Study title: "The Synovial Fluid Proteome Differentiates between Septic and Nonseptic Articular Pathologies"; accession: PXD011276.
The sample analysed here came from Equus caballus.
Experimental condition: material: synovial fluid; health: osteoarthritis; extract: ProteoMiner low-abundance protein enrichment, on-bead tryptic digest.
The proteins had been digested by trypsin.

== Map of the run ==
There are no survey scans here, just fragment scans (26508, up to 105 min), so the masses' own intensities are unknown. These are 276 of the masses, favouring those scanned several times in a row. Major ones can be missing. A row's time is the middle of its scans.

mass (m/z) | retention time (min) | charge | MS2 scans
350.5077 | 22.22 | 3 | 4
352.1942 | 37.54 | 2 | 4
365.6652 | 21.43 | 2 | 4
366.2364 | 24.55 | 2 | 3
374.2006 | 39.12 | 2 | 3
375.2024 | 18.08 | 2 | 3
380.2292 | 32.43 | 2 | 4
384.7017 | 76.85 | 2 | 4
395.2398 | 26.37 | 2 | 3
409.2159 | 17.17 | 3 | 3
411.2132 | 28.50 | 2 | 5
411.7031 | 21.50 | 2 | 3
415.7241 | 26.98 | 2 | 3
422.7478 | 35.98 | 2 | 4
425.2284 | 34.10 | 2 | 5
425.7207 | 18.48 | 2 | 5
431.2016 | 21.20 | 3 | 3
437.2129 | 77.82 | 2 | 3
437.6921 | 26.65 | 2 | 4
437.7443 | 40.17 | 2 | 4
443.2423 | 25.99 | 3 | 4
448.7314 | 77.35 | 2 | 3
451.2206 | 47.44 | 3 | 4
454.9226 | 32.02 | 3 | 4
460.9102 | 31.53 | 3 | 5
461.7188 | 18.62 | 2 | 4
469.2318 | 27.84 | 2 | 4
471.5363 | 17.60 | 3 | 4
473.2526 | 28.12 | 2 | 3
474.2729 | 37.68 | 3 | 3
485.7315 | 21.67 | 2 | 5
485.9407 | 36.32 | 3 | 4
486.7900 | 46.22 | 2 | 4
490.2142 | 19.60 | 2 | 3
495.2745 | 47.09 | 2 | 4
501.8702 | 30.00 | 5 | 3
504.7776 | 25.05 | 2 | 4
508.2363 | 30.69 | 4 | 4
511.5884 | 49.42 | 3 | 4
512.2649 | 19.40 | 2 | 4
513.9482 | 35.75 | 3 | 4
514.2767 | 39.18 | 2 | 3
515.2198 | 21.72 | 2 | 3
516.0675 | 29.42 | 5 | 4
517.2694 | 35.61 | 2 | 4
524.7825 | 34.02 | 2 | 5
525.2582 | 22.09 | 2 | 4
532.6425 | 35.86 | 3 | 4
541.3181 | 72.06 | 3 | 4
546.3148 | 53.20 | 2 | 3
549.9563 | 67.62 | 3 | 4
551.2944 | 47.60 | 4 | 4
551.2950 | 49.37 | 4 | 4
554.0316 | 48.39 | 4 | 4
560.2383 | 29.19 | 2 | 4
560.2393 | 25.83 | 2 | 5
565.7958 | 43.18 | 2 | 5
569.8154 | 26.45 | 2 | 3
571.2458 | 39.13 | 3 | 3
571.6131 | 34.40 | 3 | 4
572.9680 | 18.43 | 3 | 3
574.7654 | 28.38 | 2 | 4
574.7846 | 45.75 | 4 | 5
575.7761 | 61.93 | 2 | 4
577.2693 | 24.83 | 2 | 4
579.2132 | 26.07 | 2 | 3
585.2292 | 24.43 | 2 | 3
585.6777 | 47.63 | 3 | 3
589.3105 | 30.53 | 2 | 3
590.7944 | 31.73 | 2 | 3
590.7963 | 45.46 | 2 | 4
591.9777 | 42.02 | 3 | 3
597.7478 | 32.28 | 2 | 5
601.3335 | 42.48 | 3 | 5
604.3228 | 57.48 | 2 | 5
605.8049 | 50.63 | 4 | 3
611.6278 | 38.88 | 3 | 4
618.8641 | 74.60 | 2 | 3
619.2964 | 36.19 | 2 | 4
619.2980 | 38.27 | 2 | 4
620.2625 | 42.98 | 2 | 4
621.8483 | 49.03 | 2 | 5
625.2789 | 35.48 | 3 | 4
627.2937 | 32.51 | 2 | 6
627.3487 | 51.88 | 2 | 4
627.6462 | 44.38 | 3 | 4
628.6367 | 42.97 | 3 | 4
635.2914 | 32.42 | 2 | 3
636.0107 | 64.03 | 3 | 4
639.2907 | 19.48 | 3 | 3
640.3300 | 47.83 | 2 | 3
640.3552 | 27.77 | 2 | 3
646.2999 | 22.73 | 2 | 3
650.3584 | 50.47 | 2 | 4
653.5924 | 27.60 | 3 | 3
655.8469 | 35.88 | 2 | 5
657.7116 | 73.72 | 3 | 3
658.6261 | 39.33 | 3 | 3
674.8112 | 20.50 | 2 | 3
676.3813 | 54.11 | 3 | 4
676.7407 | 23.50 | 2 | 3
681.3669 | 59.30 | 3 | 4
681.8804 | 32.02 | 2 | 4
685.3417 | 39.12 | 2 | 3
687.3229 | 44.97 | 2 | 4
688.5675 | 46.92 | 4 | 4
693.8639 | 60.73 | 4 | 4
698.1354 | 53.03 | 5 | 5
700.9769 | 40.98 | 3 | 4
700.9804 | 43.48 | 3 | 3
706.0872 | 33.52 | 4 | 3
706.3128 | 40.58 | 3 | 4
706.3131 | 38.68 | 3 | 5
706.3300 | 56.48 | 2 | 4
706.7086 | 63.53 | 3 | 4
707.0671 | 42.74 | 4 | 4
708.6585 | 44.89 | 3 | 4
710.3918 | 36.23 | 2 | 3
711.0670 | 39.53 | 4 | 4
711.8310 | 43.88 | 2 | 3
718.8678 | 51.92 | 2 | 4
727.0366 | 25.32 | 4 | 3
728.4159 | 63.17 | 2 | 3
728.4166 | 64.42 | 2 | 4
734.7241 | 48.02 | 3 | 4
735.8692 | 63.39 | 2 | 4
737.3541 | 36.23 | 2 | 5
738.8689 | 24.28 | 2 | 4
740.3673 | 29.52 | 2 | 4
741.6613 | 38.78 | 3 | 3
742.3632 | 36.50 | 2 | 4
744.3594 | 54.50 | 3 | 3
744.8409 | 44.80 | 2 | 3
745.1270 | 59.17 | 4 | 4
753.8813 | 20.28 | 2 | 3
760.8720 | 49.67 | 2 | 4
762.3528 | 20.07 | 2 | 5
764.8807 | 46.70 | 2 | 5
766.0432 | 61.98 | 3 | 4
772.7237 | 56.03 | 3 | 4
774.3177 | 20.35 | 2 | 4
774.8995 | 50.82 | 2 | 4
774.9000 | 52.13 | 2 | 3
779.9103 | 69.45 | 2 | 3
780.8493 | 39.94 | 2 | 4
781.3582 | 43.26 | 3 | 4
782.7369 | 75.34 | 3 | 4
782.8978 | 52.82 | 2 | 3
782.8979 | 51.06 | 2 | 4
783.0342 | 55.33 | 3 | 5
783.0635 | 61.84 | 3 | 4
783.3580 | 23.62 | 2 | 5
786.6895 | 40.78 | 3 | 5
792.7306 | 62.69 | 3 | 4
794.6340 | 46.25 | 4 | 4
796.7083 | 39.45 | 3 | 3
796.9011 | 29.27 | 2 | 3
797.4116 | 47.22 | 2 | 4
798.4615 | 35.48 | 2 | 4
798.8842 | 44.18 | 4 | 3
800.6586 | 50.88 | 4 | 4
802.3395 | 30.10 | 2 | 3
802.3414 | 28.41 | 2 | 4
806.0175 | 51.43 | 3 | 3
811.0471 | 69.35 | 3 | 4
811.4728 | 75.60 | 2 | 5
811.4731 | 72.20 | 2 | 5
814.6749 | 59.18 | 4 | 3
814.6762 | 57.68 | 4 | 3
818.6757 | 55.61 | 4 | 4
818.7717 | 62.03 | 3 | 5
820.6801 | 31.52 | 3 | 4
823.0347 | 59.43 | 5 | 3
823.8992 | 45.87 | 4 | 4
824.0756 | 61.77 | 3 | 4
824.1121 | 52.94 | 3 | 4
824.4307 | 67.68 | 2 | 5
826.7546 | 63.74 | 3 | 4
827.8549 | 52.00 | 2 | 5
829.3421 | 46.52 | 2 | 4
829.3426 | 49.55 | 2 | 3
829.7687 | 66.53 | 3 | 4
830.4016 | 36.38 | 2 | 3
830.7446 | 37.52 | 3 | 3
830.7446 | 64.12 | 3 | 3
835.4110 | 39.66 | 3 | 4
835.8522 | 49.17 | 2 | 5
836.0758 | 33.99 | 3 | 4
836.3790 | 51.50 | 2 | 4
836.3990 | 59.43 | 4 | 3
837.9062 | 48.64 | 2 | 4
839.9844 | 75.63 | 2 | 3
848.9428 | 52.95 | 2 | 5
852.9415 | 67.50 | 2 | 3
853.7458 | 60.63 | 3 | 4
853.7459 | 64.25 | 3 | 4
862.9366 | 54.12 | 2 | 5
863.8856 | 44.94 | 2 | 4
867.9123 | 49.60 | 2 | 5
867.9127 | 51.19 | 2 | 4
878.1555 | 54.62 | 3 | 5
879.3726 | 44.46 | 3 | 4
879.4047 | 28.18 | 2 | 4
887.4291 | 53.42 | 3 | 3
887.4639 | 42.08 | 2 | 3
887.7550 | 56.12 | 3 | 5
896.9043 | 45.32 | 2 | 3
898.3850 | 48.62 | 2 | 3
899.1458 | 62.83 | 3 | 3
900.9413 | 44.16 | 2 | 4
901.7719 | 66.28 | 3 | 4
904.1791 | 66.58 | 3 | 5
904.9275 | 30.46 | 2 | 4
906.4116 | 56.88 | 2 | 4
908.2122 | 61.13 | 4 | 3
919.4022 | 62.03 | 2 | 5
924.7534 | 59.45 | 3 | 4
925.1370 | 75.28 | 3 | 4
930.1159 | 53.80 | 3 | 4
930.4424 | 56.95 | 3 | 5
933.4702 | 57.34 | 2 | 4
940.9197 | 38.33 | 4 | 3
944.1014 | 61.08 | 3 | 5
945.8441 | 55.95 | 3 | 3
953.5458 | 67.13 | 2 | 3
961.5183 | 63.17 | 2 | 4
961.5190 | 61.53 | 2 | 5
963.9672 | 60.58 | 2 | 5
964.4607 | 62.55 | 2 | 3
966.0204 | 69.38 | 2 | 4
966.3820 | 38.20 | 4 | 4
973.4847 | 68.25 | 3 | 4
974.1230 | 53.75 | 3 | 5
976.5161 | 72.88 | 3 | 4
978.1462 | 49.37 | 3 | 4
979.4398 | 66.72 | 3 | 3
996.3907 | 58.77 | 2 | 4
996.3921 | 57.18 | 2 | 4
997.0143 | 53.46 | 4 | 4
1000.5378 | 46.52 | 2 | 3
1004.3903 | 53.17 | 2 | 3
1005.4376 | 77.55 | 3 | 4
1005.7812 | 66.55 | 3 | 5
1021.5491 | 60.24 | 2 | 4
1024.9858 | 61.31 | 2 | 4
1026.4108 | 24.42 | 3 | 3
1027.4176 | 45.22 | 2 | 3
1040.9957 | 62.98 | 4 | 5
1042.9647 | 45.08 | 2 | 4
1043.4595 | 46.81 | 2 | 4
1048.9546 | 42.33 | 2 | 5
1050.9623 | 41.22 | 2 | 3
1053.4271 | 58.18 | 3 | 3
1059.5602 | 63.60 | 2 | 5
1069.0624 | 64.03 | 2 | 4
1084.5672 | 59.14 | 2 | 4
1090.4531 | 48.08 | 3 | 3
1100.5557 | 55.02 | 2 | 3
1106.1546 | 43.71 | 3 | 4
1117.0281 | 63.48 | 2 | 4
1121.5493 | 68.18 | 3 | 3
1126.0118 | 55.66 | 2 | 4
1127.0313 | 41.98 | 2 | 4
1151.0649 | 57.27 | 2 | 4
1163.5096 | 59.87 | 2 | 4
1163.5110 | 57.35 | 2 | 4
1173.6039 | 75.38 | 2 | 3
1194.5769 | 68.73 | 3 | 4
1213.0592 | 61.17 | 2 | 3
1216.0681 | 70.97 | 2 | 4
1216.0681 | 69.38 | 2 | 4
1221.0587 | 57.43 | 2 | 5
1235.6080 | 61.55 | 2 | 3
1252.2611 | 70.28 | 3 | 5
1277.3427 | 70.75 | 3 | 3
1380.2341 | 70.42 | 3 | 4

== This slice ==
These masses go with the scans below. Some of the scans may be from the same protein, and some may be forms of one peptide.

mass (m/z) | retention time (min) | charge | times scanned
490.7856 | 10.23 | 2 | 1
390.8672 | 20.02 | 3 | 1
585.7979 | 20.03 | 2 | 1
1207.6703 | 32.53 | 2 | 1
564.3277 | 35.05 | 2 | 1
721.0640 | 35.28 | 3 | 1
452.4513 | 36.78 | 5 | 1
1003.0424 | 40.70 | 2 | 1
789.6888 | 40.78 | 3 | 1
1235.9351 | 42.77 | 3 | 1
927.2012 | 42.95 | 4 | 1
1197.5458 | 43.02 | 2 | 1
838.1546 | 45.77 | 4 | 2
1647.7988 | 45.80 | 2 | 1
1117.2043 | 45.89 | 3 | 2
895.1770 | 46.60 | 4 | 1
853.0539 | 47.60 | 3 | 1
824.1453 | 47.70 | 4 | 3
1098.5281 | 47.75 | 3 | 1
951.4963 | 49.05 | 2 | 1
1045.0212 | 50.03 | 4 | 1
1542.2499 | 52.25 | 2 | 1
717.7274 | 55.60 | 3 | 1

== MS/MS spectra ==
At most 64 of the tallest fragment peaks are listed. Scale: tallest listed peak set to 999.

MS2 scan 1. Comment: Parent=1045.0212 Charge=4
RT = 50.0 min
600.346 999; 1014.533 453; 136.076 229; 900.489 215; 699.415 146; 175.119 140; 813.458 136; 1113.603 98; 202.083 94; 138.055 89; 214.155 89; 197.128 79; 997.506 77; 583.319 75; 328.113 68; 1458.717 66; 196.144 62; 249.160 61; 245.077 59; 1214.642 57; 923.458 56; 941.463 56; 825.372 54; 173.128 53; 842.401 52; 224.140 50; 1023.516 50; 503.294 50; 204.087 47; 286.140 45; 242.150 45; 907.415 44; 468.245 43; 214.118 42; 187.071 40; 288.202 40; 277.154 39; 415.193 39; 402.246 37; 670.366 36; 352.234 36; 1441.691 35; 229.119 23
Explained peaks: 136.076 is imm. Y, 175.119 is y1+, 187.071 is internal GE, 197.128 is internal VP, 202.083 is internal NS, 214.118 is internal NV, 214.155 is a2+, 224.140 is b2-H2O+, 229.119 is internal ID, 242.150 is b2+, 245.077 is internal DE, 249.160 is internal LY-CO, 277.154 is internal LY, 286.140 is internal VGE, 288.202 is y2+, 352.234 is b3-H2O+, 402.246 is y3+, 415.193 is internal VNSN, 468.245 is b4-NH3+, 503.294 is y4+, 583.319 is y5-NH3+, 600.346 is y5+, 699.415 is y6+, 813.458 is y7+, 825.372 is b7-NH3+, 842.401 is b7+, 900.489 is y8+, 923.458 is b8-H2O+, 941.463 is b8+, 997.506 is y9-NH3+, 1014.533 is y9+, 1023.516 is b9-NH3+, 1113.603 is y10+, 1214.642 is y11+, 1441.691 is y13-NH3+, 1458.717 is y13+
Peptide matches:
#1 QLKDNENVVGEYSSELEKHQLYIDETVNSNVPTNIR at M+2, probability 90%
From: Fibrinogen beta chain (FGB, F6PH38)

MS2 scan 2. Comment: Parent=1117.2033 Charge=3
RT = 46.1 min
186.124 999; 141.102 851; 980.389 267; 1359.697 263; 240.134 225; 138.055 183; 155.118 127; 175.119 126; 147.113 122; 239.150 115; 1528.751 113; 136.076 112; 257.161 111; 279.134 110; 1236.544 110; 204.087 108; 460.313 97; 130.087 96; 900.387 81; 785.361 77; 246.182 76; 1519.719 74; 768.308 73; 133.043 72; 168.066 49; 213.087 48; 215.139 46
Explained peaks: 130.087 is y1-NH3+, 133.043 is imm. C(cam), 147.113 is y1+, 186.124 is b1+, 213.087 is internal PD, 215.139 is internal TL, 239.150 is b2-H2O+, 240.134 is b2-NH3+, 246.182 is y2+, 257.161 is b2+, 460.313 is y4+, 1236.544 is b12+, 1359.697 is y12+, 1519.719 is y13+
Peptide matches:
#1 [Carbamidomethyl]-KAPDAGGC[Carbamidomethyl]VHADPDLGVLC[Carbamidomethyl]PTGC[Carbamidomethyl]QLQDTLVK, probability 40%
#2 another sequence or form, probability 60%
From: Fibrinogen beta chain (FGB, F6PH38), if the peptide is right

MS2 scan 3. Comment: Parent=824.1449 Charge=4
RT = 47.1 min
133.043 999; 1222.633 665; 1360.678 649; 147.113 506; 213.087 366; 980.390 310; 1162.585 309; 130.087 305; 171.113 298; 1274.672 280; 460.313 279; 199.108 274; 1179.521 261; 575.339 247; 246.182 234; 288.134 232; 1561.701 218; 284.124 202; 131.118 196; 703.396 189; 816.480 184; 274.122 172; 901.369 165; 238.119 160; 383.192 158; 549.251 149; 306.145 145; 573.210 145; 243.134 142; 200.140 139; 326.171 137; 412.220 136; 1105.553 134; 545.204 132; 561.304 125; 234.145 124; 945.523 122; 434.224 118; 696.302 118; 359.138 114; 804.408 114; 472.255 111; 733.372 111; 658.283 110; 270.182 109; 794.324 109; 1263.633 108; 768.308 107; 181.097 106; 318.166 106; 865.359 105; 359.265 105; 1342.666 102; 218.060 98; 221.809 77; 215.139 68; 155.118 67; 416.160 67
Explained peaks: 130.087 is y1-NH3+, 133.043 is imm. C(cam), 147.113 is y1+, 200.140 is b2+, 246.182 is y2+, 270.182 is internal LGV, 284.124 is internal APD, 326.171 is internal PDL, 359.138 is internal C[Carbamidomethyl]PT, 359.265 is y3+, 383.192 is internal PDLG, 412.220 is b4+, 416.160 is internal C[Carbamidomethyl]PTG, 460.313 is y4+, 545.204 is internal PTGC[Carbamidomethyl]Q[Deamidated], 575.339 is y5+, 658.283 is internal PTGC[Carbamidomethyl]Q[Deamidated]L, 696.302 is b14++, 703.396 is y6+, 816.480 is y7+, 945.523 is y8+, 1105.553 is y9+, 1162.585 is y10+, 1179.521 is b12+, 1263.633 is y11+, 1342.666 is y12-H2O+, 1360.678 is y12+, 1561.701 is b16+
Peptide matches:
#1 KAPDAGGC[Carbamidomethyl]VHADPDLGVLC[Carbamidomethyl]PTGC[Carbamidomethyl]Q[Deamidated]LQDTLVK, probability 99%
From: Fibrinogen beta chain (FGB, F6PH38)

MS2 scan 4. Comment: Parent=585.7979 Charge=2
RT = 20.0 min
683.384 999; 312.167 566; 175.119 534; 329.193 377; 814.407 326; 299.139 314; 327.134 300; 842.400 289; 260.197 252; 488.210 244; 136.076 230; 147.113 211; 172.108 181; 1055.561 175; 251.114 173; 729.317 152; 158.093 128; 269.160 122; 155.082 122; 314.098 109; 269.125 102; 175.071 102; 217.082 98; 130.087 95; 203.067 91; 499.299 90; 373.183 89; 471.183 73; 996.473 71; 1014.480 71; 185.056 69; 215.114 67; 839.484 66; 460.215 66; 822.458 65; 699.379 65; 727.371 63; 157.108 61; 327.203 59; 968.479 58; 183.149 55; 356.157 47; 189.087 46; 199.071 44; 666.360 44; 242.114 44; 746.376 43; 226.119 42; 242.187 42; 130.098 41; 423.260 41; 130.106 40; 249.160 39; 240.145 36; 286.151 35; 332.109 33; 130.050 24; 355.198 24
Explained peaks: 155.082 is internal PG, 157.108 is y1-H2O+, 158.093 is y1-NH3+, 175.071 is a2+, 175.119 is y1+, 185.056 is b2-H2O+, 189.087 is internal SE-CO, 199.071 is internal SE-H2O, 203.067 is b2+, 215.114 is y2-NH3+, 217.082 is internal SE, 242.114 is internal PSG, 286.151 is internal ER, 312.167 is y3-NH3+, 314.098 is b3-H2O+, 329.193 is y3+, 332.109 is b3+, 355.198 is internal PSGI, 356.157 is b7-H2O++, 373.183 is internal SER, 460.215 is a4+, 471.183 is b4-NH3+, 488.210 is b4+, 499.299 is y5+, 666.360 is y7-NH3+, 683.384 is y7+, 729.317 is b7+, 814.407 is a8+, 822.458 is y8-NH3+, 839.484 is y8+, 842.400 is b8+, 968.479 is a10+, 996.473 is b10+, 1055.561 is y10+
Peptide matches:
#1 DSERPSGIPGR, probability 99%
From: Ig-like domain-containing protein (A0A3Q2I2H1)

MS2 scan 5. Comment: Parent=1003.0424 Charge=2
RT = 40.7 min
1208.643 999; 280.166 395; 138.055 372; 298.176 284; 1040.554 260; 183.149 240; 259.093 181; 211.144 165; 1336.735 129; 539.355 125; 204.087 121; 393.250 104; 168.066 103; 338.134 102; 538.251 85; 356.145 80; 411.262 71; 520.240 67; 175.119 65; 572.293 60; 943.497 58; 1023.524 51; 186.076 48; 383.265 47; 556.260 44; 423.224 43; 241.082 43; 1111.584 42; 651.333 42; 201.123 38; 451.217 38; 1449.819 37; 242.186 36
Explained peaks: 175.119 is y1+, 183.149 is internal PL-CO, 201.123 is internal LS, 211.144 is internal PL, 241.082 is b2-H2O+, 242.186 is internal LK, 259.093 is b2+, 280.166 is internal PLS-H2O, 298.176 is internal PLS, 338.134 is b3-H2O+, 356.145 is b3+, 411.262 is internal PLSL, 451.217 is b4-H2O+, 538.251 is b5-H2O+, 539.355 is internal PLSLK, 556.260 is b5+, 651.333 is b6-H2O+, 943.497 is y9+, 1023.524 is y10-NH3+, 1040.554 is y10+, 1111.584 is y11+, 1208.643 is y12+, 1336.735 is y13+, 1449.819 is y14+
Peptide matches:
#1 EEPLSLKPAPPPISGPGYR, probability 99%
From: Fibrinogen beta chain (FGB, F6PH38)

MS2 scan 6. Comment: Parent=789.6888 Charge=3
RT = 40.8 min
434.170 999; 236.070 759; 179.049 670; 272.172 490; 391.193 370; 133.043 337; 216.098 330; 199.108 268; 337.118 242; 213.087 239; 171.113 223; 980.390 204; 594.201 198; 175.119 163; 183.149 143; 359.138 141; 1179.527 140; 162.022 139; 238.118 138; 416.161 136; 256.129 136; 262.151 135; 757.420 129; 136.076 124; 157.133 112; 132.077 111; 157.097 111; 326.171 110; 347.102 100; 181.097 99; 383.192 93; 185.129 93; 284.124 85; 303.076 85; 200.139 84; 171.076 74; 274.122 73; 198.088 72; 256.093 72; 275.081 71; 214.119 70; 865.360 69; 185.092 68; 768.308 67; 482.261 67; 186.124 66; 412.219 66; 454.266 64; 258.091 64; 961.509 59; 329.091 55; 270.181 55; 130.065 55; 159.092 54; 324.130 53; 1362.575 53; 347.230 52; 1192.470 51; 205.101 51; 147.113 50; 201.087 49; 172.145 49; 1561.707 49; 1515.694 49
Against scan 3, this peptide measures about 926.51 Da lighter. Shared peaks include that scan's b2+, b4+, b12+ and b16+. Moved by the same mass: that scan's y9+ to 179.049 (y1+ here), y11+ to 337.118 (y3+ here), y12+ to 434.170 (y4+ here).
Explained peaks: 133.043 is imm. C(cam), 172.145 is a2+, 179.049 is y1+, 200.139 is b2+, 236.070 is y2+, 238.118 is internal PTG-H2O, 256.129 is internal PTG, 270.181 is internal LGV, 275.081 is internal GGC[Carbamidomethyl], 284.124 is internal APD, 324.130 is internal HAD, 326.171 is internal PDL, 337.118 is y3+, 359.138 is internal C[Carbamidomethyl]PT, 383.192 is internal PDLG, 412.219 is b4+, 416.161 is y4-H2O+, 434.170 is y4+, 482.261 is internal PDLGV, 594.201 is y5+, 1179.527 is b12+, 1561.707 is b16+
Peptide matches:
#1 KAPDAGGC[Carbamidomethyl]VHADPDLGVLC[Carbamidomethyl]PTGC[Carbamidomethyl], probability 90%
From: Fibrinogen beta chain (FGB, F6PH38)

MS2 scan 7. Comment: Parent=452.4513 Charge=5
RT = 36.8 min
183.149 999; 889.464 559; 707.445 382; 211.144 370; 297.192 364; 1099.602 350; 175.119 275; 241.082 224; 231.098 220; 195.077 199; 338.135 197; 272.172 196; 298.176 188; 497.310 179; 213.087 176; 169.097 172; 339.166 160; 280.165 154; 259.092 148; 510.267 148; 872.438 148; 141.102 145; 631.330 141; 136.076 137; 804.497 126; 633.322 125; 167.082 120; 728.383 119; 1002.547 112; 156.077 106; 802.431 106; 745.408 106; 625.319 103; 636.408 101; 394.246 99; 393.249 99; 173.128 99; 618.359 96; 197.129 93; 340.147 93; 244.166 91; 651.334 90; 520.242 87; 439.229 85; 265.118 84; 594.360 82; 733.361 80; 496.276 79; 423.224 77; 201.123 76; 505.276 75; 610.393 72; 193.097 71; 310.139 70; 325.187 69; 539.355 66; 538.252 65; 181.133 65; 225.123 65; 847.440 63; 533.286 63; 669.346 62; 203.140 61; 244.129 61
Explained peaks: 136.076 is imm. Y, 175.119 is y1+, 231.098 is a2+, 241.082 is b2-H2O+, 259.092 is b2+, 272.172 is y2+, 280.165 is internal PLS-H2O, 297.192 is internal KPA, 298.176 is internal PLS, 338.135 is b3-H2O+, 394.246 is internal KPAP, 538.252 is b5-H2O+, 539.355 is internal PLSLK, 631.330 is y5-NH3+, 636.408 is internal PLSLKP, 651.334 is b6-H2O+, 669.346 is b6+, 728.383 is y6-NH3+, 745.408 is y6+, 802.431 is y7+, 872.438 is y8-NH3+, 889.464 is y8+, 1002.547 is y9+, 1099.602 is y10+
Peptide matches:
#1 EEPLSLKPAPPPISGPGYRPR, probability 90%
From: Fibrinogen beta chain (FGB, F6PH38)

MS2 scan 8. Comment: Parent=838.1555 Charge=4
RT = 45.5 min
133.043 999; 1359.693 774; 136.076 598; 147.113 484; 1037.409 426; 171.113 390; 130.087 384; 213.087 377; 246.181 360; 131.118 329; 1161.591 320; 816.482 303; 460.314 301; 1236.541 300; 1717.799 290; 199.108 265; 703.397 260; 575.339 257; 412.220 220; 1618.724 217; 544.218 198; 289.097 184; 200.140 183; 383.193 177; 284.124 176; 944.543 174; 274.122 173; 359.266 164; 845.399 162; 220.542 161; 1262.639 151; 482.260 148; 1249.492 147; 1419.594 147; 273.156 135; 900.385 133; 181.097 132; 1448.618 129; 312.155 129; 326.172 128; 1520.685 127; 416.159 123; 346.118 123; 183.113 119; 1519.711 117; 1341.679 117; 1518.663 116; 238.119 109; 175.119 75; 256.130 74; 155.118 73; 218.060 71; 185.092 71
Compared with scan 3, this peptide measures about 56.04 Da heavier. Shared peaks include that scan's b4+, y1+, y2+, y3+, y4+, y5+, y6+ and y7+. Shifted by that mass: that scan's y9+ to 1161.591 (y10+ here).
Explained peaks: 130.087 is y1-NH3+, 133.043 is imm. C(cam), 147.113 is y1+, 171.113 is internal LG, 181.097 is internal PT-H2O, 183.113 is b2-NH3+, 185.092 is internal PD-CO, 199.108 is internal PT, 200.140 is b2+, 213.087 is internal PD, 218.060 is internal GC[Carbamidomethyl], 238.119 is internal PTG-H2O, 246.181 is y2+, 256.130 is internal PTG, 274.122 is internal LC[Carbamidomethyl], 284.124 is internal APD, 289.097 is internal C[Carbamidomethyl]Q, 326.172 is internal PDL, 346.118 is internal GC[Carbamidomethyl]Q, 359.266 is y3+, 383.193 is internal PDLG, 412.220 is b4+, 416.159 is internal C[Carbamidomethyl]PTG, 460.314 is y4+, 482.260 is internal PDLGV, 544.218 is internal PTGC[Carbamidomethyl]Q, 575.339 is y5+, 703.397 is y6+, 816.482 is y7+, 944.543 is y8+, 1161.591 is y10+, 1236.541 is b12+, 1262.639 is y11+, 1341.679 is y12-H2O+, 1359.693 is y12+, 1448.618 is b14+, 1519.711 is y13+, 1618.724 is b16+, 1717.799 is b17+
Peptide matches:
#1 KAPDAGGC[Carbamidomethyl]VH[Carbamidomethyl]ADPDLGVLC[Carbamidomethyl]PTGC[Carbamidomethyl]QLQDTLVK, probability 55%
#2 KAPDAGGC[Carbamidomethyl]VHAD[Carbamidomethyl]PDLGVLC[Carbamidomethyl]PTGC[Carbamidomethyl]QLQDTLVK, probability 5%
#3 [Carbamidomethyl]-KAPDAGGC[Carbamidomethyl]VHADPDLGVLC[Carbamidomethyl]PTGC[Carbamidomethyl]QLQDTLVK, probability 5%
#4 another sequence or form, probability 35%
Positional isomers that this scan does not fully resolve.
From: Fibrinogen beta chain (FGB, F6PH38), if the peptide is right

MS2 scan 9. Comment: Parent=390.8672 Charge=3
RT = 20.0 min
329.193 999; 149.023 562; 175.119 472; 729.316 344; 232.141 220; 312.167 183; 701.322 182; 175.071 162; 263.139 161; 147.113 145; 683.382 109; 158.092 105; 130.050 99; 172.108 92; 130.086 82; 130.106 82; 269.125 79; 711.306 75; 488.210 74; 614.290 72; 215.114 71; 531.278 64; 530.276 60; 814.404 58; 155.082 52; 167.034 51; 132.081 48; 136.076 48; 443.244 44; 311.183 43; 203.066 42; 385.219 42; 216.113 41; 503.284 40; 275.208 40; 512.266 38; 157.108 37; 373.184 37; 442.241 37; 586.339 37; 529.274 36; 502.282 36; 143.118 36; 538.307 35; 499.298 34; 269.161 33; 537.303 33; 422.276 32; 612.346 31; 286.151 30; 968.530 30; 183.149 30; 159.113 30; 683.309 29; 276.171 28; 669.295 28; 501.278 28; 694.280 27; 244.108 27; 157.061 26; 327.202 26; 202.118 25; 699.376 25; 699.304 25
Same neutral mass as scan 4, in a different charge state and at about the same time. Shared peaks include that scan's b2+, b4+, b7+, y1+, y3+, y5+ and y7+.
Explained peaks: 155.082 is internal PG, 157.108 is y1-H2O+, 158.092 is y1-NH3+, 175.071 is a2+, 175.119 is y1+, 203.066 is b2+, 215.114 is y2-NH3+, 232.141 is y2+, 286.151 is internal ER, 311.183 is y3-H2O+, 312.167 is y3-NH3+, 329.193 is y3+, 373.184 is internal SER, 488.210 is b4+, 499.298 is y5+, 683.382 is y7+, 701.322 is a7+, 711.306 is b7-H2O+, 729.316 is b7+, 968.530 is y9+
Peptide matches:
#1 DSERPSGIPGR, probability 99%
From: Ig-like domain-containing protein (A0A3Q2I2H1)

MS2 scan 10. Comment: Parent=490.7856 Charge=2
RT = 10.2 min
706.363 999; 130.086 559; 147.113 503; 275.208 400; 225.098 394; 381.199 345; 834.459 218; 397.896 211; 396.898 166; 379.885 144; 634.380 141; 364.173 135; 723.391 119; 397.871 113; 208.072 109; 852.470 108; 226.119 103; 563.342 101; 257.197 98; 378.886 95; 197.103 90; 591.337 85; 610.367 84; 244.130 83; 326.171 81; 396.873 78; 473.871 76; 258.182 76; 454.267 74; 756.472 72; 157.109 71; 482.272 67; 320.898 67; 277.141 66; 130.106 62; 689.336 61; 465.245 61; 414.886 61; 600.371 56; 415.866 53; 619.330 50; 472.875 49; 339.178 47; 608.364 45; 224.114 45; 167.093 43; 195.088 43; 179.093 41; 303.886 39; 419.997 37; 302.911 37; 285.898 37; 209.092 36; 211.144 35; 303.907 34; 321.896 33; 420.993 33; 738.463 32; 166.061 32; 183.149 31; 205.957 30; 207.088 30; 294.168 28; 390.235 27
Explained peaks: 130.086 is y1-NH3+, 147.113 is y1+, 183.149 is internal PL-CO, 197.103 is a2+, 207.088 is b2-H2O+, 211.144 is internal PL, 225.098 is b2+, 244.130 is internal DK, 257.197 is y2-H2O+, 258.182 is y2-NH3+, 275.208 is y2+, 294.168 is internal HR, 326.171 is internal PLD, 364.173 is b3-NH3+, 381.199 is b3+, 390.235 is y3+, 454.267 is internal PLDK, 482.272 is parent-NH3++, 563.342 is a5+, 591.337 is b5+, 600.371 is y5+, 689.336 is b6-NH3+, 706.363 is b6+, 738.463 is y6-H2O+, 756.472 is y6+, 834.459 is b7+
Peptide matches:
#1 SHRPLDKK, probability 99%
From: Fibrinogen beta chain (FGB, F6PH38)

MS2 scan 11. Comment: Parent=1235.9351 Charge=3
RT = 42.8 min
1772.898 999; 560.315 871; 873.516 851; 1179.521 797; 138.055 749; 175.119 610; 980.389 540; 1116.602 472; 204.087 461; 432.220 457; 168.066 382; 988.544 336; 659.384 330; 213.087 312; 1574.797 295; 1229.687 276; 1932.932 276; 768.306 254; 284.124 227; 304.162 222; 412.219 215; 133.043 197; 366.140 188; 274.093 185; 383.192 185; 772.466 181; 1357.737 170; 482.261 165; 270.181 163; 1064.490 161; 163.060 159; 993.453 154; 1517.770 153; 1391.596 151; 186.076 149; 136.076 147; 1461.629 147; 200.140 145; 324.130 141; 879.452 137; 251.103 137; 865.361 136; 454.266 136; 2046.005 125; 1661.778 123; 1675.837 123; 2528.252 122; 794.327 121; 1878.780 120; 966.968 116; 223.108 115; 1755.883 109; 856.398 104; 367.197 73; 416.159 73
Relative to scan 6, this peptide measures about 1338.74 Da heavier. Recurring here: that scan's b2+, b4+ and b12+. Shifted by that mass: that scan's y1+ to 1517.770 (y12+ here), y2+ to 1574.797 (y13+ here), y3+ to 1675.837 (y14+ here), y4+ to 1772.898 (y15+ here), y5+ to 1932.932 (y16+ here).
Explained peaks: 133.043 is imm. C(cam), 175.119 is y1+, 200.140 is b2+, 213.087 is internal PD, 270.181 is internal LGV, 284.124 is internal APD, 304.162 is y2+, 324.130 is internal HAD, 383.192 is internal PDLG, 412.219 is b4+, 416.159 is internal C[Carbamidomethyl]PTG, 432.220 is y3+, 482.261 is internal PDLGV, 560.315 is y4+, 659.384 is y5+, 772.466 is y6+, 856.398 is b9+, 873.516 is y7+, 966.968 is y16++, 988.544 is y8+, 993.453 is b10+, 1064.490 is b11+, 1116.602 is y9+, 1179.521 is b12+, 1229.687 is y10+, 1357.737 is y11+, 1391.596 is b14+, 1517.770 is y12+, 1574.797 is y13+, 1675.837 is y14+, 1772.898 is y15+, 1932.932 is y16+, 2046.005 is y17+
Peptide matches:
#1 KAPDAGGC[Carbamidomethyl]VHADPDLGVLC[Carbamidomethyl]PTGC[Carbamidomethyl]QLQDTLVKQER, probability 99%
From: Fibrinogen beta chain (FGB, F6PH38)

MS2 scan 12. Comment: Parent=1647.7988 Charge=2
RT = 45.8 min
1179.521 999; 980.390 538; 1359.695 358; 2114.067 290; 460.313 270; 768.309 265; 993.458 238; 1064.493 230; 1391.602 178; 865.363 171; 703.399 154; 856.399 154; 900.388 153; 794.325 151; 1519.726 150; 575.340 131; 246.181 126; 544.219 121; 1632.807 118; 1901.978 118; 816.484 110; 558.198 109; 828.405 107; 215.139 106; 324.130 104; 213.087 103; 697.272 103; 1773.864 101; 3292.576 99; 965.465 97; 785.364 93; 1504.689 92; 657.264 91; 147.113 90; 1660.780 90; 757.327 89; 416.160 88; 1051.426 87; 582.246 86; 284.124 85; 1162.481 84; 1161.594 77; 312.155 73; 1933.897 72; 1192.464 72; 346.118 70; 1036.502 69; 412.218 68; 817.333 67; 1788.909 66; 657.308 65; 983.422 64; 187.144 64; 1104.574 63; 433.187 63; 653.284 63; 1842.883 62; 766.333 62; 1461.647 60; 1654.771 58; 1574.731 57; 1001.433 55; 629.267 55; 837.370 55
Explained peaks: 147.113 is y1+, 187.144 is internal TL-CO, 213.087 is internal PD, 215.139 is internal TL, 246.181 is y2+, 284.124 is internal APD, 324.130 is internal HAD, 346.118 is internal GC[Carbamidomethyl]Q, 412.218 is b4+, 416.160 is internal C[Carbamidomethyl]PTG, 460.313 is y4+, 544.219 is internal PTGC[Carbamidomethyl]Q, 558.198 is internal PDAGGC[Carbamidomethyl], 575.340 is y5+, 657.308 is internal PTGC[Carbamidomethyl]QL, 703.399 is y6+, 757.327 is b8+, 816.484 is y7+, 828.405 is a9+, 856.399 is b9+, 965.465 is a10+, 993.458 is b10+, 1036.502 is a11+, 1064.493 is b11+, 1104.574 is y9+, 1161.594 is y10+, 1179.521 is b12+, 1359.695 is y12+, 1391.602 is b14+, 1504.689 is b15+, 1519.726 is y13+, 1632.807 is y14+, 1660.780 is b17+, 1773.864 is b18+, 1788.909 is y16+, 1901.978 is y17+, 1933.897 is b19+, 2114.067 is y19+, 3292.576 is parent+
Peptide matches:
#1 KAPDAGGC[Carbamidomethyl]VHADPDLGVLC[Carbamidomethyl]PTGC[Carbamidomethyl]QLQDTLVK at M+2, probability 99%
From: Fibrinogen beta chain (FGB, F6PH38)

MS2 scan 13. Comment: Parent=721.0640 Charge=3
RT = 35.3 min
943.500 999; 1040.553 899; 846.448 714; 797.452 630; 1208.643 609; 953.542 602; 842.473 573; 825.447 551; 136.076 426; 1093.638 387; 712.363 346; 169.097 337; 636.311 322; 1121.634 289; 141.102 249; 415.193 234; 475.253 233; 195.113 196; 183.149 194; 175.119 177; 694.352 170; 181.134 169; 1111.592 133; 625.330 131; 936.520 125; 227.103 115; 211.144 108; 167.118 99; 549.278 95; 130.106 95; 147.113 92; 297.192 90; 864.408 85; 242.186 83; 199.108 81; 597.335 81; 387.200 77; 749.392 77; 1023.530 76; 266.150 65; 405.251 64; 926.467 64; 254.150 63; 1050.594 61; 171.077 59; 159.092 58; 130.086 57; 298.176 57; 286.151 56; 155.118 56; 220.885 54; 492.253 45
Compared with scan 5, this peptide measures about 156.10 Da heavier. Shared peaks include scan 5's y1+, y9+, y10+, y11+ and y12+. Moved by the same mass: scan 5's b2+ to 415.193 (b3+ here), b5+ to 712.363 (b6+ here).
Explained peaks: 136.076 is imm. Y, 141.102 is internal PA-CO, 167.118 is internal PP-CO, 169.097 is internal PA, 175.119 is y1+, 183.149 is internal PL-CO, 195.113 is internal PP, 199.108 is internal EP-CO, 211.144 is internal PL, 227.103 is internal EP, 242.186 is internal LK, 266.150 is internal PAP, 286.151 is b2+, 297.192 is internal KPA, 298.176 is internal PLS, 387.200 is a3+, 405.251 is internal PPPI, 415.193 is b3+, 492.253 is y4+, 549.278 is y5+, 597.335 is a5+, 625.330 is b5+, 636.311 is y6+, 694.352 is b6-H2O+, 712.363 is b6+, 749.392 is y7+, 797.452 is a7+, 825.447 is b7+, 846.448 is y8+, 926.467 is y9-NH3+, 936.520 is b8-NH3+, 943.500 is y9+, 953.542 is b8+, 1023.530 is y10-NH3+, 1040.553 is y10+, 1050.594 is b9+, 1093.638 is a10+, 1111.592 is y11+, 1121.634 is b10+, 1208.643 is y12+
Peptide matches:
#1 REEPLSLKPAPPPISGPGYR, probability 99%
From: Fibrinogen beta chain (FGB, F6PH38)

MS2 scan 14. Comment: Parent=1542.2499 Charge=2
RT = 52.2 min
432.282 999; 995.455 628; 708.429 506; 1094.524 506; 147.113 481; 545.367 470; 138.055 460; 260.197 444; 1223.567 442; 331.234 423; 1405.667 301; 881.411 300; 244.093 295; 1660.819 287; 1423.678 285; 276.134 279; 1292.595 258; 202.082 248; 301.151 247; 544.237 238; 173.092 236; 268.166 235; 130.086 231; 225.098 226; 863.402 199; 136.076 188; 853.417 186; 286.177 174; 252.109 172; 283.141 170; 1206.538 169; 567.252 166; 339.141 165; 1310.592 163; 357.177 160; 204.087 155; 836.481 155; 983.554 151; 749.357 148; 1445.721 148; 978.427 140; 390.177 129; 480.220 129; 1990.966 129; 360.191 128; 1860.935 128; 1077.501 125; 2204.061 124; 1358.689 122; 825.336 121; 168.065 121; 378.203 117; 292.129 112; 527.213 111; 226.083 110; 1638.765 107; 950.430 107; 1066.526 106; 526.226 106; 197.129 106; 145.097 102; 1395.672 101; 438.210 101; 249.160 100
Explained peaks: 130.086 is y1-NH3+, 136.076 is imm. Y, 145.097 is internal TA-CO, 147.113 is y1+, 173.092 is internal TA, 202.082 is b2+, 225.098 is internal SH, 226.083 is internal NE-H2O, 244.093 is internal NE, 252.109 is internal HN, 260.197 is y2+, 268.166 is internal ITA-H2O, 276.134 is internal FQ, 283.141 is b3-H2O+, 286.177 is internal ITA, 292.129 is internal QY, 301.151 is b3+, 331.234 is y3+, 339.141 is internal SHN, 357.177 is internal NEL, 360.191 is internal YIT-H2O, 378.203 is internal YIT, 390.177 is internal NFQ, 432.282 is y4+, 438.210 is internal SHNV, 480.220 is internal HNVE, 526.226 is b5-H2O+, 527.213 is b5-NH3+, 544.237 is b5+, 545.367 is y5+, 708.429 is y6+, 836.481 is y7+, 853.417 is a8+, 863.402 is b16++, 881.411 is b8+, 950.430 is b18++, 978.427 is b9-NH3+, 983.554 is y8+, 995.455 is b9+, 1066.526 is a10+, 1077.501 is b10-NH3+, 1094.524 is b10+, 1206.538 is b11-NH3+, 1223.567 is b11+, 1292.595 is b12-H2O+, 1310.592 is b12+, 1358.689 is y12+, 1405.667 is b13-H2O+, 1423.678 is b13+, 1445.721 is y13+, 1638.765 is b15+, 1660.819 is y15+, 1860.935 is y17+
Peptide matches:
#1 NSVNELSHNVESISQSSSSNFQYITALK, probability 99%
From: Fibrinogen beta chain (FGB, F6PH38)

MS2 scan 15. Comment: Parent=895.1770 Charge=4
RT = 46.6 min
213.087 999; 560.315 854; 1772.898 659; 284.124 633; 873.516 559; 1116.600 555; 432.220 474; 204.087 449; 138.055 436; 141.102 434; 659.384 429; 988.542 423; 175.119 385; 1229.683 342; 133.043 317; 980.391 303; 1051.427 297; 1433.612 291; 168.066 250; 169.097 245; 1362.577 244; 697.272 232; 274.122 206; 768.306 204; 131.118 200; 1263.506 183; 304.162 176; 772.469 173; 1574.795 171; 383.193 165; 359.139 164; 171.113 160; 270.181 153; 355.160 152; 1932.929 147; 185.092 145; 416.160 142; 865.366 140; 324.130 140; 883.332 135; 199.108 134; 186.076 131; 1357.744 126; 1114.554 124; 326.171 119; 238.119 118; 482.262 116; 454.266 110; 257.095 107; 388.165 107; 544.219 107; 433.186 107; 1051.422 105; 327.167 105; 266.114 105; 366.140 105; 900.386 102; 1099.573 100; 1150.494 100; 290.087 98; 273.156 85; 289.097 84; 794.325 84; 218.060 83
Relative to scan 11, the neutral mass is about 128.10 Da lighter. Recurring here: that scan's y7+, y8+, y9+, y10+, y11+, y13+, y15+ and y16+. Shifted by that mass: scan 11's b10+ to 865.366 (b9+ here), b12+ to 1051.427 (b11+ here), b14+ to 1263.506 (b13+ here).
Explained peaks: 133.043 is imm. C(cam), 141.102 is a2+, 169.097 is b2+, 171.113 is internal LG, 175.119 is y1+, 185.092 is internal PD-CO, 199.108 is internal PT, 213.087 is internal PD, 218.060 is internal GC[Carbamidomethyl], 266.114 is b3-H2O+, 270.181 is internal LGV, 274.122 is internal LC[Carbamidomethyl], 284.124 is b3+, 289.097 is internal C[Carbamidomethyl]Q, 304.162 is y2+, 324.130 is internal HAD, 326.171 is internal PDL, 327.167 is a4+, 355.160 is b4+, 359.139 is internal C[Carbamidomethyl]PT, 383.193 is internal PDLG, 416.160 is internal C[Carbamidomethyl]PTG, 432.220 is y3+, 433.186 is b9++, 482.262 is internal PDLGV, 544.219 is internal PTGC[Carbamidomethyl]Q, 560.315 is y4+, 659.384 is y5+, 772.469 is y6+, 865.366 is b9+, 873.516 is y7+, 988.542 is y8+, 1051.427 is b11+, 1099.573 is y9-NH3+, 1116.600 is y9+, 1229.683 is y10+, 1263.506 is b13+, 1357.744 is y11+, 1433.612 is b15+, 1574.795 is y13+, 1772.898 is y15+, 1932.929 is y16+
Peptide matches:
#1 APDAGGC[Carbamidomethyl]VHADPDLGVLC[Carbamidomethyl]PTGC[Carbamidomethyl]QLQDTLVKQER, probability 99%
From: Fibrinogen beta chain (FGB, F6PH38)

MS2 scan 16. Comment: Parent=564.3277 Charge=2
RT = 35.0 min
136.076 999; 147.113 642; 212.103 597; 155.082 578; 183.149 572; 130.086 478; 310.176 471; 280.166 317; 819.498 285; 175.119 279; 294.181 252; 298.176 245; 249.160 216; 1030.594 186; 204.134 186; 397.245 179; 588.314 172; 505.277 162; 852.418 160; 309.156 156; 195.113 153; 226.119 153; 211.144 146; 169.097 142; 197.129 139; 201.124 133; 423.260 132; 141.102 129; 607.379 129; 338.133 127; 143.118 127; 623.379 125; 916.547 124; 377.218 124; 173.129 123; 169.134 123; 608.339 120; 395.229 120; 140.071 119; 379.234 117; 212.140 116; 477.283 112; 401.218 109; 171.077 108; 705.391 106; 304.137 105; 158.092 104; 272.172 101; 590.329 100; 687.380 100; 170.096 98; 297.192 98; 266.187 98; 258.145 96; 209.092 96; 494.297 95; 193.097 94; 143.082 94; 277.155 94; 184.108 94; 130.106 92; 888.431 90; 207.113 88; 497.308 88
Explained peaks: 130.086 is y1-NH3+, 136.076 is imm. Y, 147.113 is y1+, 155.082 is b2+, 169.134 is internal PV-CO, 173.129 is internal VT-CO, 184.108 is a3+, 195.113 is internal PP, 197.129 is internal PV, 201.124 is internal VT, 212.103 is b3+, 249.160 is internal IY-CO, 277.155 is internal IY, 280.166 is internal PVT-H2O, 294.181 is internal PPV, 298.176 is internal PVT, 309.156 is b4+, 310.176 is y2+, 395.229 is internal PPVT, 397.245 is internal PVTV, 423.260 is y3+, 477.283 is a6+, 494.297 is internal PPVTV, 505.277 is b6+, 588.314 is b7-H2O+, 607.379 is internal PPVTVI, 623.379 is y5+, 687.380 is b8-H2O+, 705.391 is b8+, 819.498 is y7+, 916.547 is y8+, 1030.594 is y10+
Peptide matches:
#1 PGGPPVTVIYK, probability 99%
From: Ig-like domain-containing protein (A0A3Q2I2H1)

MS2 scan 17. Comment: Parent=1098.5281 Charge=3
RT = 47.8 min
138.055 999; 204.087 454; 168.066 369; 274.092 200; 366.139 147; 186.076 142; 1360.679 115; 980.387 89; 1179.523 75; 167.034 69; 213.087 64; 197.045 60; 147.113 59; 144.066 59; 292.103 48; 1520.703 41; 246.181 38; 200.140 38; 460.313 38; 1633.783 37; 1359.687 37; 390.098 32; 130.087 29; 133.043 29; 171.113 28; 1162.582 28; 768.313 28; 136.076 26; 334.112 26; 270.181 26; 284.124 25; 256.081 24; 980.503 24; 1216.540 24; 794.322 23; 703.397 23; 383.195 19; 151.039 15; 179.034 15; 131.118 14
The same neutral mass as scan 3, at another charge. The peaks in common include that scan's b2+, b12+, y1+, y2+, y4+, y6+, y10+ and y12+.
Explained peaks: 130.087 is y1-NH3+, 133.043 is imm. C(cam), 147.113 is y1+, 200.140 is b2+, 246.181 is y2+, 460.313 is y4+, 703.397 is y6+, 1162.582 is y10+, 1179.523 is b12+, 1360.679 is y12+, 1520.703 is y13+, 1633.783 is y14+
Peptide matches:
#1 KAPDAGGC[Carbamidomethyl]VHADPDLGVLC[Carbamidomethyl]PTGC[Carbamidomethyl]Q[Deamidated]LQDTLVK, probability 80%
#2 KAPDAGGC[Carbamidomethyl]VHADPDLGVLC[Carbamidomethyl]PTGC[Carbamidomethyl]QLQ[Deamidated]DTLVK, probability 5%
#3 another sequence or form, probability 15%
Positional isomers that this scan does not fully resolve.
From: Fibrinogen beta chain (FGB, F6PH38)

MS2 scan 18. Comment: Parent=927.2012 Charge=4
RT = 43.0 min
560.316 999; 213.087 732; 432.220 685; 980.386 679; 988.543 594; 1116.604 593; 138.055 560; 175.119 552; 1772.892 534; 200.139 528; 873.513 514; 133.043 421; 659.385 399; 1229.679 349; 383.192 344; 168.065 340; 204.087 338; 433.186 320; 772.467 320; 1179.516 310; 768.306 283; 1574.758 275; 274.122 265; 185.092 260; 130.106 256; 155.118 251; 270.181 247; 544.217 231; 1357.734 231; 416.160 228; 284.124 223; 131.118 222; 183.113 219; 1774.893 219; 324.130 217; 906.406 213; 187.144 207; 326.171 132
The same neutral mass as scan 11, at another charge and at about the same time. The peaks in common include scan 11's y5+, y6+, y7+, y8+, y9+, y10+, y11+ and y15+.
Explained peaks: 133.043 is imm. C(cam), 175.119 is y1+, 183.113 is b2-NH3+, 185.092 is internal PD-CO, 200.139 is b2+, 213.087 is internal PD, 270.181 is internal LGV, 274.122 is internal LC[Carbamidomethyl], 284.124 is internal APD, 324.130 is internal HAD, 326.171 is internal PDL, 383.192 is internal PDLG, 416.160 is internal C[Carbamidomethyl]PTG, 432.220 is y3+, 544.217 is internal PTGC[Carbamidomethyl]Q, 560.316 is y4+, 659.385 is y5+, 772.467 is y6+, 873.513 is y7+, 988.543 is y8+, 1116.604 is y9+, 1179.516 is b12+, 1229.679 is y10+, 1357.734 is y11+, 1574.758 is y28-H2O++, 1772.892 is y15+
Peptide matches:
#1 KAPDAGGC[Carbamidomethyl]VHADPDLGVLC[Carbamidomethyl]PTGC[Carbamidomethyl]QLQDTLVKQER, probability 90%
From: Fibrinogen beta chain (FGB, F6PH38)

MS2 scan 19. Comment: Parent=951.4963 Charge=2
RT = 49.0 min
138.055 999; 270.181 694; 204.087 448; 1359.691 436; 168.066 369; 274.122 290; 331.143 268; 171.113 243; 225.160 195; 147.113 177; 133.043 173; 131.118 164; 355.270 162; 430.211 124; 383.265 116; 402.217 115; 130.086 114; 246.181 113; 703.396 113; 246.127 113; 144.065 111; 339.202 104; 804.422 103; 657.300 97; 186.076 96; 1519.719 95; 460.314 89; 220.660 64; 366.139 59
Compared with scan 3, this peptide measures about 1391.57 Da lighter. The peaks in common include that scan's y1+, y2+, y4+ and y6+.
Explained peaks: 130.086 is y1-NH3+, 133.043 is imm. C(cam), 147.113 is y1+, 171.113 is b2+, 246.181 is y2+, 270.181 is b3+, 355.270 is a4+, 383.265 is b4+, 430.211 is internal GVLC[Carbamidomethyl], 460.314 is y4+, 657.300 is internal PTGC[Carbamidomethyl]QL, 703.396 is y6+, 1359.691 is y12+, 1519.719 is y13+
Peptide matches:
#1 LGVLC[Carbamidomethyl]PTGC[Carbamidomethyl]QLQDTLVK, probability 99%
From: Fibrinogen beta chain (FGB, F6PH38)

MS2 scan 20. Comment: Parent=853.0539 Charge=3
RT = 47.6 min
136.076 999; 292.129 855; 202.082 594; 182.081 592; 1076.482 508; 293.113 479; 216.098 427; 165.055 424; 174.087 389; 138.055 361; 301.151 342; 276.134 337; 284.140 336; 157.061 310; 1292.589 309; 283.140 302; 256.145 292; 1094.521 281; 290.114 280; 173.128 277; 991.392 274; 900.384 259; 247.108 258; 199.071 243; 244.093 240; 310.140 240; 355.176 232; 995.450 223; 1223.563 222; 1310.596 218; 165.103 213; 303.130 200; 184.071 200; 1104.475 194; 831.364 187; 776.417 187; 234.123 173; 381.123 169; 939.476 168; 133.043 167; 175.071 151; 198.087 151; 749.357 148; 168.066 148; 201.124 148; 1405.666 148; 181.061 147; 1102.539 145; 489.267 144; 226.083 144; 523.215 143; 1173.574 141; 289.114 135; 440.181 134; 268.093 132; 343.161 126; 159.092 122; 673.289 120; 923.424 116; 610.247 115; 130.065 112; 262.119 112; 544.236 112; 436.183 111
Relative to scan 14, this peptide measures about 526.35 Da lighter. The peaks in common include scan 14's b2+, b3+, b5+, b9+, b10+, b11+ and b12+. Shifted by that mass: that scan's y6+ to 182.081 (y1+ here), y7+ to 310.140 (y2+ here).
Explained peaks: 136.076 is imm. Y, 174.087 is a2+, 182.081 is y1+, 184.071 is b2-H2O+, 202.082 is b2+, 283.140 is b3-H2O+, 289.114 is internal SSN, 292.129 is y2-H2O+, 293.113 is y2-NH3+, 301.151 is b3+, 303.130 is internal SQS, 310.140 is y2+, 343.161 is internal VNE, 436.183 is internal SSNF, 440.181 is y3-NH3+, 544.236 is b5+, 995.450 is b9+, 1094.521 is b10+, 1223.563 is b11+, 1292.589 is b12-H2O+, 1310.596 is b12+, 1405.666 is b13-H2O+
Peptide matches:
#1 NSVNELSHNVESISQSSSSNFQY, probability 90%
From: Fibrinogen beta chain (FGB, F6PH38)

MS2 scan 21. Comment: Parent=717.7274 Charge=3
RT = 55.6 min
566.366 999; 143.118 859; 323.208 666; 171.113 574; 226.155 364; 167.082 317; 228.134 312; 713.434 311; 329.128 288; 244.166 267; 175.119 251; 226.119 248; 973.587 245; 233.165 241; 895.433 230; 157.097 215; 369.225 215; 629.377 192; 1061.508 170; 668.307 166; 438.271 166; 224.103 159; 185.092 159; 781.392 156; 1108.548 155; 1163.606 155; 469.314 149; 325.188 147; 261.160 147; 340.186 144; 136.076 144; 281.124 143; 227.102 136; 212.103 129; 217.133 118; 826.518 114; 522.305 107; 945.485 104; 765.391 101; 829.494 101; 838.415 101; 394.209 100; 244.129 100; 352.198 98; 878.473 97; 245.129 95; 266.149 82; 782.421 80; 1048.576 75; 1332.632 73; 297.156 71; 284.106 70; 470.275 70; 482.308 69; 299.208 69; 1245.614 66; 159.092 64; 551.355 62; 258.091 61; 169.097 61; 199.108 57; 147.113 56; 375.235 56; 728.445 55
Explained peaks: 147.113 is y1+, 212.103 is internal GGP, 226.155 is y2-H2O+, 228.134 is internal LGG, 244.166 is y2+, 258.091 is b2+, 266.149 is internal PAP, 323.208 is internal PPK, 325.188 is internal LGGP, 329.128 is b3+, 340.186 is internal PEL, 469.314 is y4+, 470.275 is internal FPPK, 566.366 is y5+, 668.307 is b6+, 713.434 is y6+, 781.392 is b7+, 826.518 is y7+, 838.415 is b8+, 895.433 is b9+, 973.587 is y8+, 1061.508 is b11-H2O+
Peptide matches:
#1 C[Carbamidomethyl]PAPELLGGPSVFIFPPKPK, probability 75%
#2 another sequence or form, probability 25%

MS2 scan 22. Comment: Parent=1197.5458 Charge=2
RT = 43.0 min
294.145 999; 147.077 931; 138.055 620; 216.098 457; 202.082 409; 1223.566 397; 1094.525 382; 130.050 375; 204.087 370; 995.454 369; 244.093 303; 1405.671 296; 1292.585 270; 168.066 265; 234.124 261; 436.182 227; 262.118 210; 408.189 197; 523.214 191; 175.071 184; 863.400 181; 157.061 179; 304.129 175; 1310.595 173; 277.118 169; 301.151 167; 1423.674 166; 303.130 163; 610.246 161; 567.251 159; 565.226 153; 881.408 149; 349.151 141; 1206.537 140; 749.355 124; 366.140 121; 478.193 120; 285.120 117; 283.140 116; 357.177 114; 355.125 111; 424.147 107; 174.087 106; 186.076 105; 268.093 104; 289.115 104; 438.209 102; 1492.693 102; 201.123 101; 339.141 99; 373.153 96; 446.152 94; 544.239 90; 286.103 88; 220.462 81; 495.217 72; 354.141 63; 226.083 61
Relative to scan 20, this peptide measures about 163.06 Da lighter. Recurring here: scan 20's b2+, b3+, b5+, b9+, b10+, b11+ and b12+. Shifted by that mass: scan 20's y2+ to 147.077 (y1+ here).
Explained peaks: 130.050 is y1-NH3+, 147.077 is y1+, 157.061 is internal SS-H2O, 174.087 is a2+, 175.071 is internal SS, 201.123 is internal LS, 202.082 is b2+, 216.098 is internal SQ, 226.083 is internal NE-H2O, 234.124 is internal NF-CO, 244.093 is internal NE, 262.118 is internal NF, 277.118 is y2-NH3+, 283.140 is b3-H2O+, 285.120 is internal SQS-H2O, 289.115 is internal SSN, 294.145 is y2+, 301.151 is b3+, 303.130 is internal SQS, 339.141 is internal SHN, 349.151 is internal SNF, 357.177 is internal NEL, 408.189 is y3+, 436.182 is internal SSNF, 438.209 is internal SHNV, 478.193 is y4-NH3+, 495.217 is y4+, 544.239 is b5+, 565.226 is y5-NH3+, 863.400 is b16++, 881.408 is b8+, 995.454 is b9+, 1094.525 is b10+, 1206.537 is b11-NH3+, 1223.566 is b11+, 1292.585 is b12-H2O+, 1310.595 is b12+, 1405.671 is b13-H2O+, 1423.674 is b13+, 1492.693 is b14-H2O+
Peptide matches:
#1 NSVNELSHNVESISQSSSSNFQ, probability 99%
From: Fibrinogen beta chain (FGB, F6PH38)

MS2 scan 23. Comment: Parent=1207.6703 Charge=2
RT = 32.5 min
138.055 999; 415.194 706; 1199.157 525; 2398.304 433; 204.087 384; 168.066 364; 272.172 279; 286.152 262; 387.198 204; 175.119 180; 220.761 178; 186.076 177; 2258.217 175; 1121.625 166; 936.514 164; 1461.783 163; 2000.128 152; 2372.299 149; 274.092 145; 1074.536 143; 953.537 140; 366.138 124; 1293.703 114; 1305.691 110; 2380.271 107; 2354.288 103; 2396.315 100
Against scan 7, the neutral mass is about 156.11 Da heavier. Recurring here: scan 7's y1+ and y2+. Moved by the same mass: scan 7's b2+ to 415.194 (b3+ here).
Explained peaks: 175.119 is y1+, 272.172 is y2+, 286.152 is b2+, 387.198 is a3+, 415.194 is b3+, 936.514 is b8-NH3+, 953.537 is b8+, 1121.625 is b10+, 1199.157 is parent-NH3++, 1293.703 is y12+, 1461.783 is y14+, 2000.128 is y19+, 2258.217 is y21+
Peptide matches:
#1 REEPLSLKPAPPPISGPGYRPR, probability 90%
From: Fibrinogen beta chain (FGB, F6PH38)

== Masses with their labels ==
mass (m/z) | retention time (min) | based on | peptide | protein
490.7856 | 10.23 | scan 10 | SHRPLDKK | FGB
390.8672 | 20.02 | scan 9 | DSERPSGIPGR | Ig-like domain-containing protein (A0A3Q2I2H1)
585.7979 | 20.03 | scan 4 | DSERPSGIPGR | Ig-like domain-containing protein (A0A3Q2I2H1)
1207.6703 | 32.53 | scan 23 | REEPLSLKPAPPPISGPGYRPR | FGB
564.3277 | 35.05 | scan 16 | PGGPPVTVIYK | Ig-like domain-containing protein (A0A3Q2I2H1)
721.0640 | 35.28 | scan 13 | REEPLSLKPAPPPISGPGYR | FGB
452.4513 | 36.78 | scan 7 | EEPLSLKPAPPPISGPGYRPR | FGB
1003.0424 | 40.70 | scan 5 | EEPLSLKPAPPPISGPGYR | FGB
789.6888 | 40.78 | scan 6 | KAPDAGGC[Carbamidomethyl]VHADPDLGVLC[Carbamidomethyl]PTGC[Carbamidomethyl] | FGB
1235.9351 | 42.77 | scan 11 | KAPDAGGC[Carbamidomethyl]VHADPDLGVLC[Carbamidomethyl]PTGC[Carbamidomethyl]QLQDTLVKQER | FGB
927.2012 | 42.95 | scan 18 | KAPDAGGC[Carbamidomethyl]VHADPDLGVLC[Carbamidomethyl]PTGC[Carbamidomethyl]QLQDTLVKQER | FGB
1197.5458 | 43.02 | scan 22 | NSVNELSHNVESISQSSSSNFQ | FGB
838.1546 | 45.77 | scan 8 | KAPDAGGC[Carbamidomethyl]VH[Carbamidomethyl]ADPDLGVLC[Carbamidomethyl]PTGC[Carbamidomethyl]QLQDTLVK (uncertain) | FGB, if the peptide is right
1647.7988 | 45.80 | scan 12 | KAPDAGGC[Carbamidomethyl]VHADPDLGVLC[Carbamidomethyl]PTGC[Carbamidomethyl]QLQDTLVK at M+2 | FGB
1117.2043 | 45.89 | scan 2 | [Carbamidomethyl]-KAPDAGGC[Carbamidomethyl]VHADPDLGVLC[Carbamidomethyl]PTGC[Carbamidomethyl]QLQDTLVK (only a guess) | FGB, if the peptide is right
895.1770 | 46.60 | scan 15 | APDAGGC[Carbamidomethyl]VHADPDLGVLC[Carbamidomethyl]PTGC[Carbamidomethyl]QLQDTLVKQER | FGB
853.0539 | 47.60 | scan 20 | NSVNELSHNVESISQSSSSNFQY | FGB
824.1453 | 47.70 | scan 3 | KAPDAGGC[Carbamidomethyl]VHADPDLGVLC[Carbamidomethyl]PTGC[Carbamidomethyl]Q[Deamidated]LQDTLVK | FGB
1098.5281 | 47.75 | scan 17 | KAPDAGGC[Carbamidomethyl]VHADPDLGVLC[Carbamidomethyl]PTGC[Carbamidomethyl]Q[Deamidated]LQDTLVK (site uncertain) | FGB
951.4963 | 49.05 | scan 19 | LGVLC[Carbamidomethyl]PTGC[Carbamidomethyl]QLQDTLVK | FGB
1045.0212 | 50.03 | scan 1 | QLKDNENVVGEYSSELEKHQLYIDETVNSNVPTNIR at M+2 | FGB
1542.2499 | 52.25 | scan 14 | NSVNELSHNVESISQSSSSNFQYITALK | FGB
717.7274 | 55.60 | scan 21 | C[Carbamidomethyl]PAPELLGGPSVFIFPPKPK (uncertain) | -

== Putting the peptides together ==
- Scans 1, 3, 5, 6, 7, 10, 11, 12, 13, 14, 15, 17, 18, 19, 20, 22 and 23: 14 peptides of Fibrinogen beta chain (FGB, F6PH38). These scans cover residues 49-78, 92-125, 129-156 and 165-200 of its 495 residues. Scans 2 and 8 may belong here too.
- Scans 4, 9 and 16: 2 peptides of Ig-like domain-containing protein (A0A3Q2I2H1). These scans cover residues 39-60 of its 100 residues.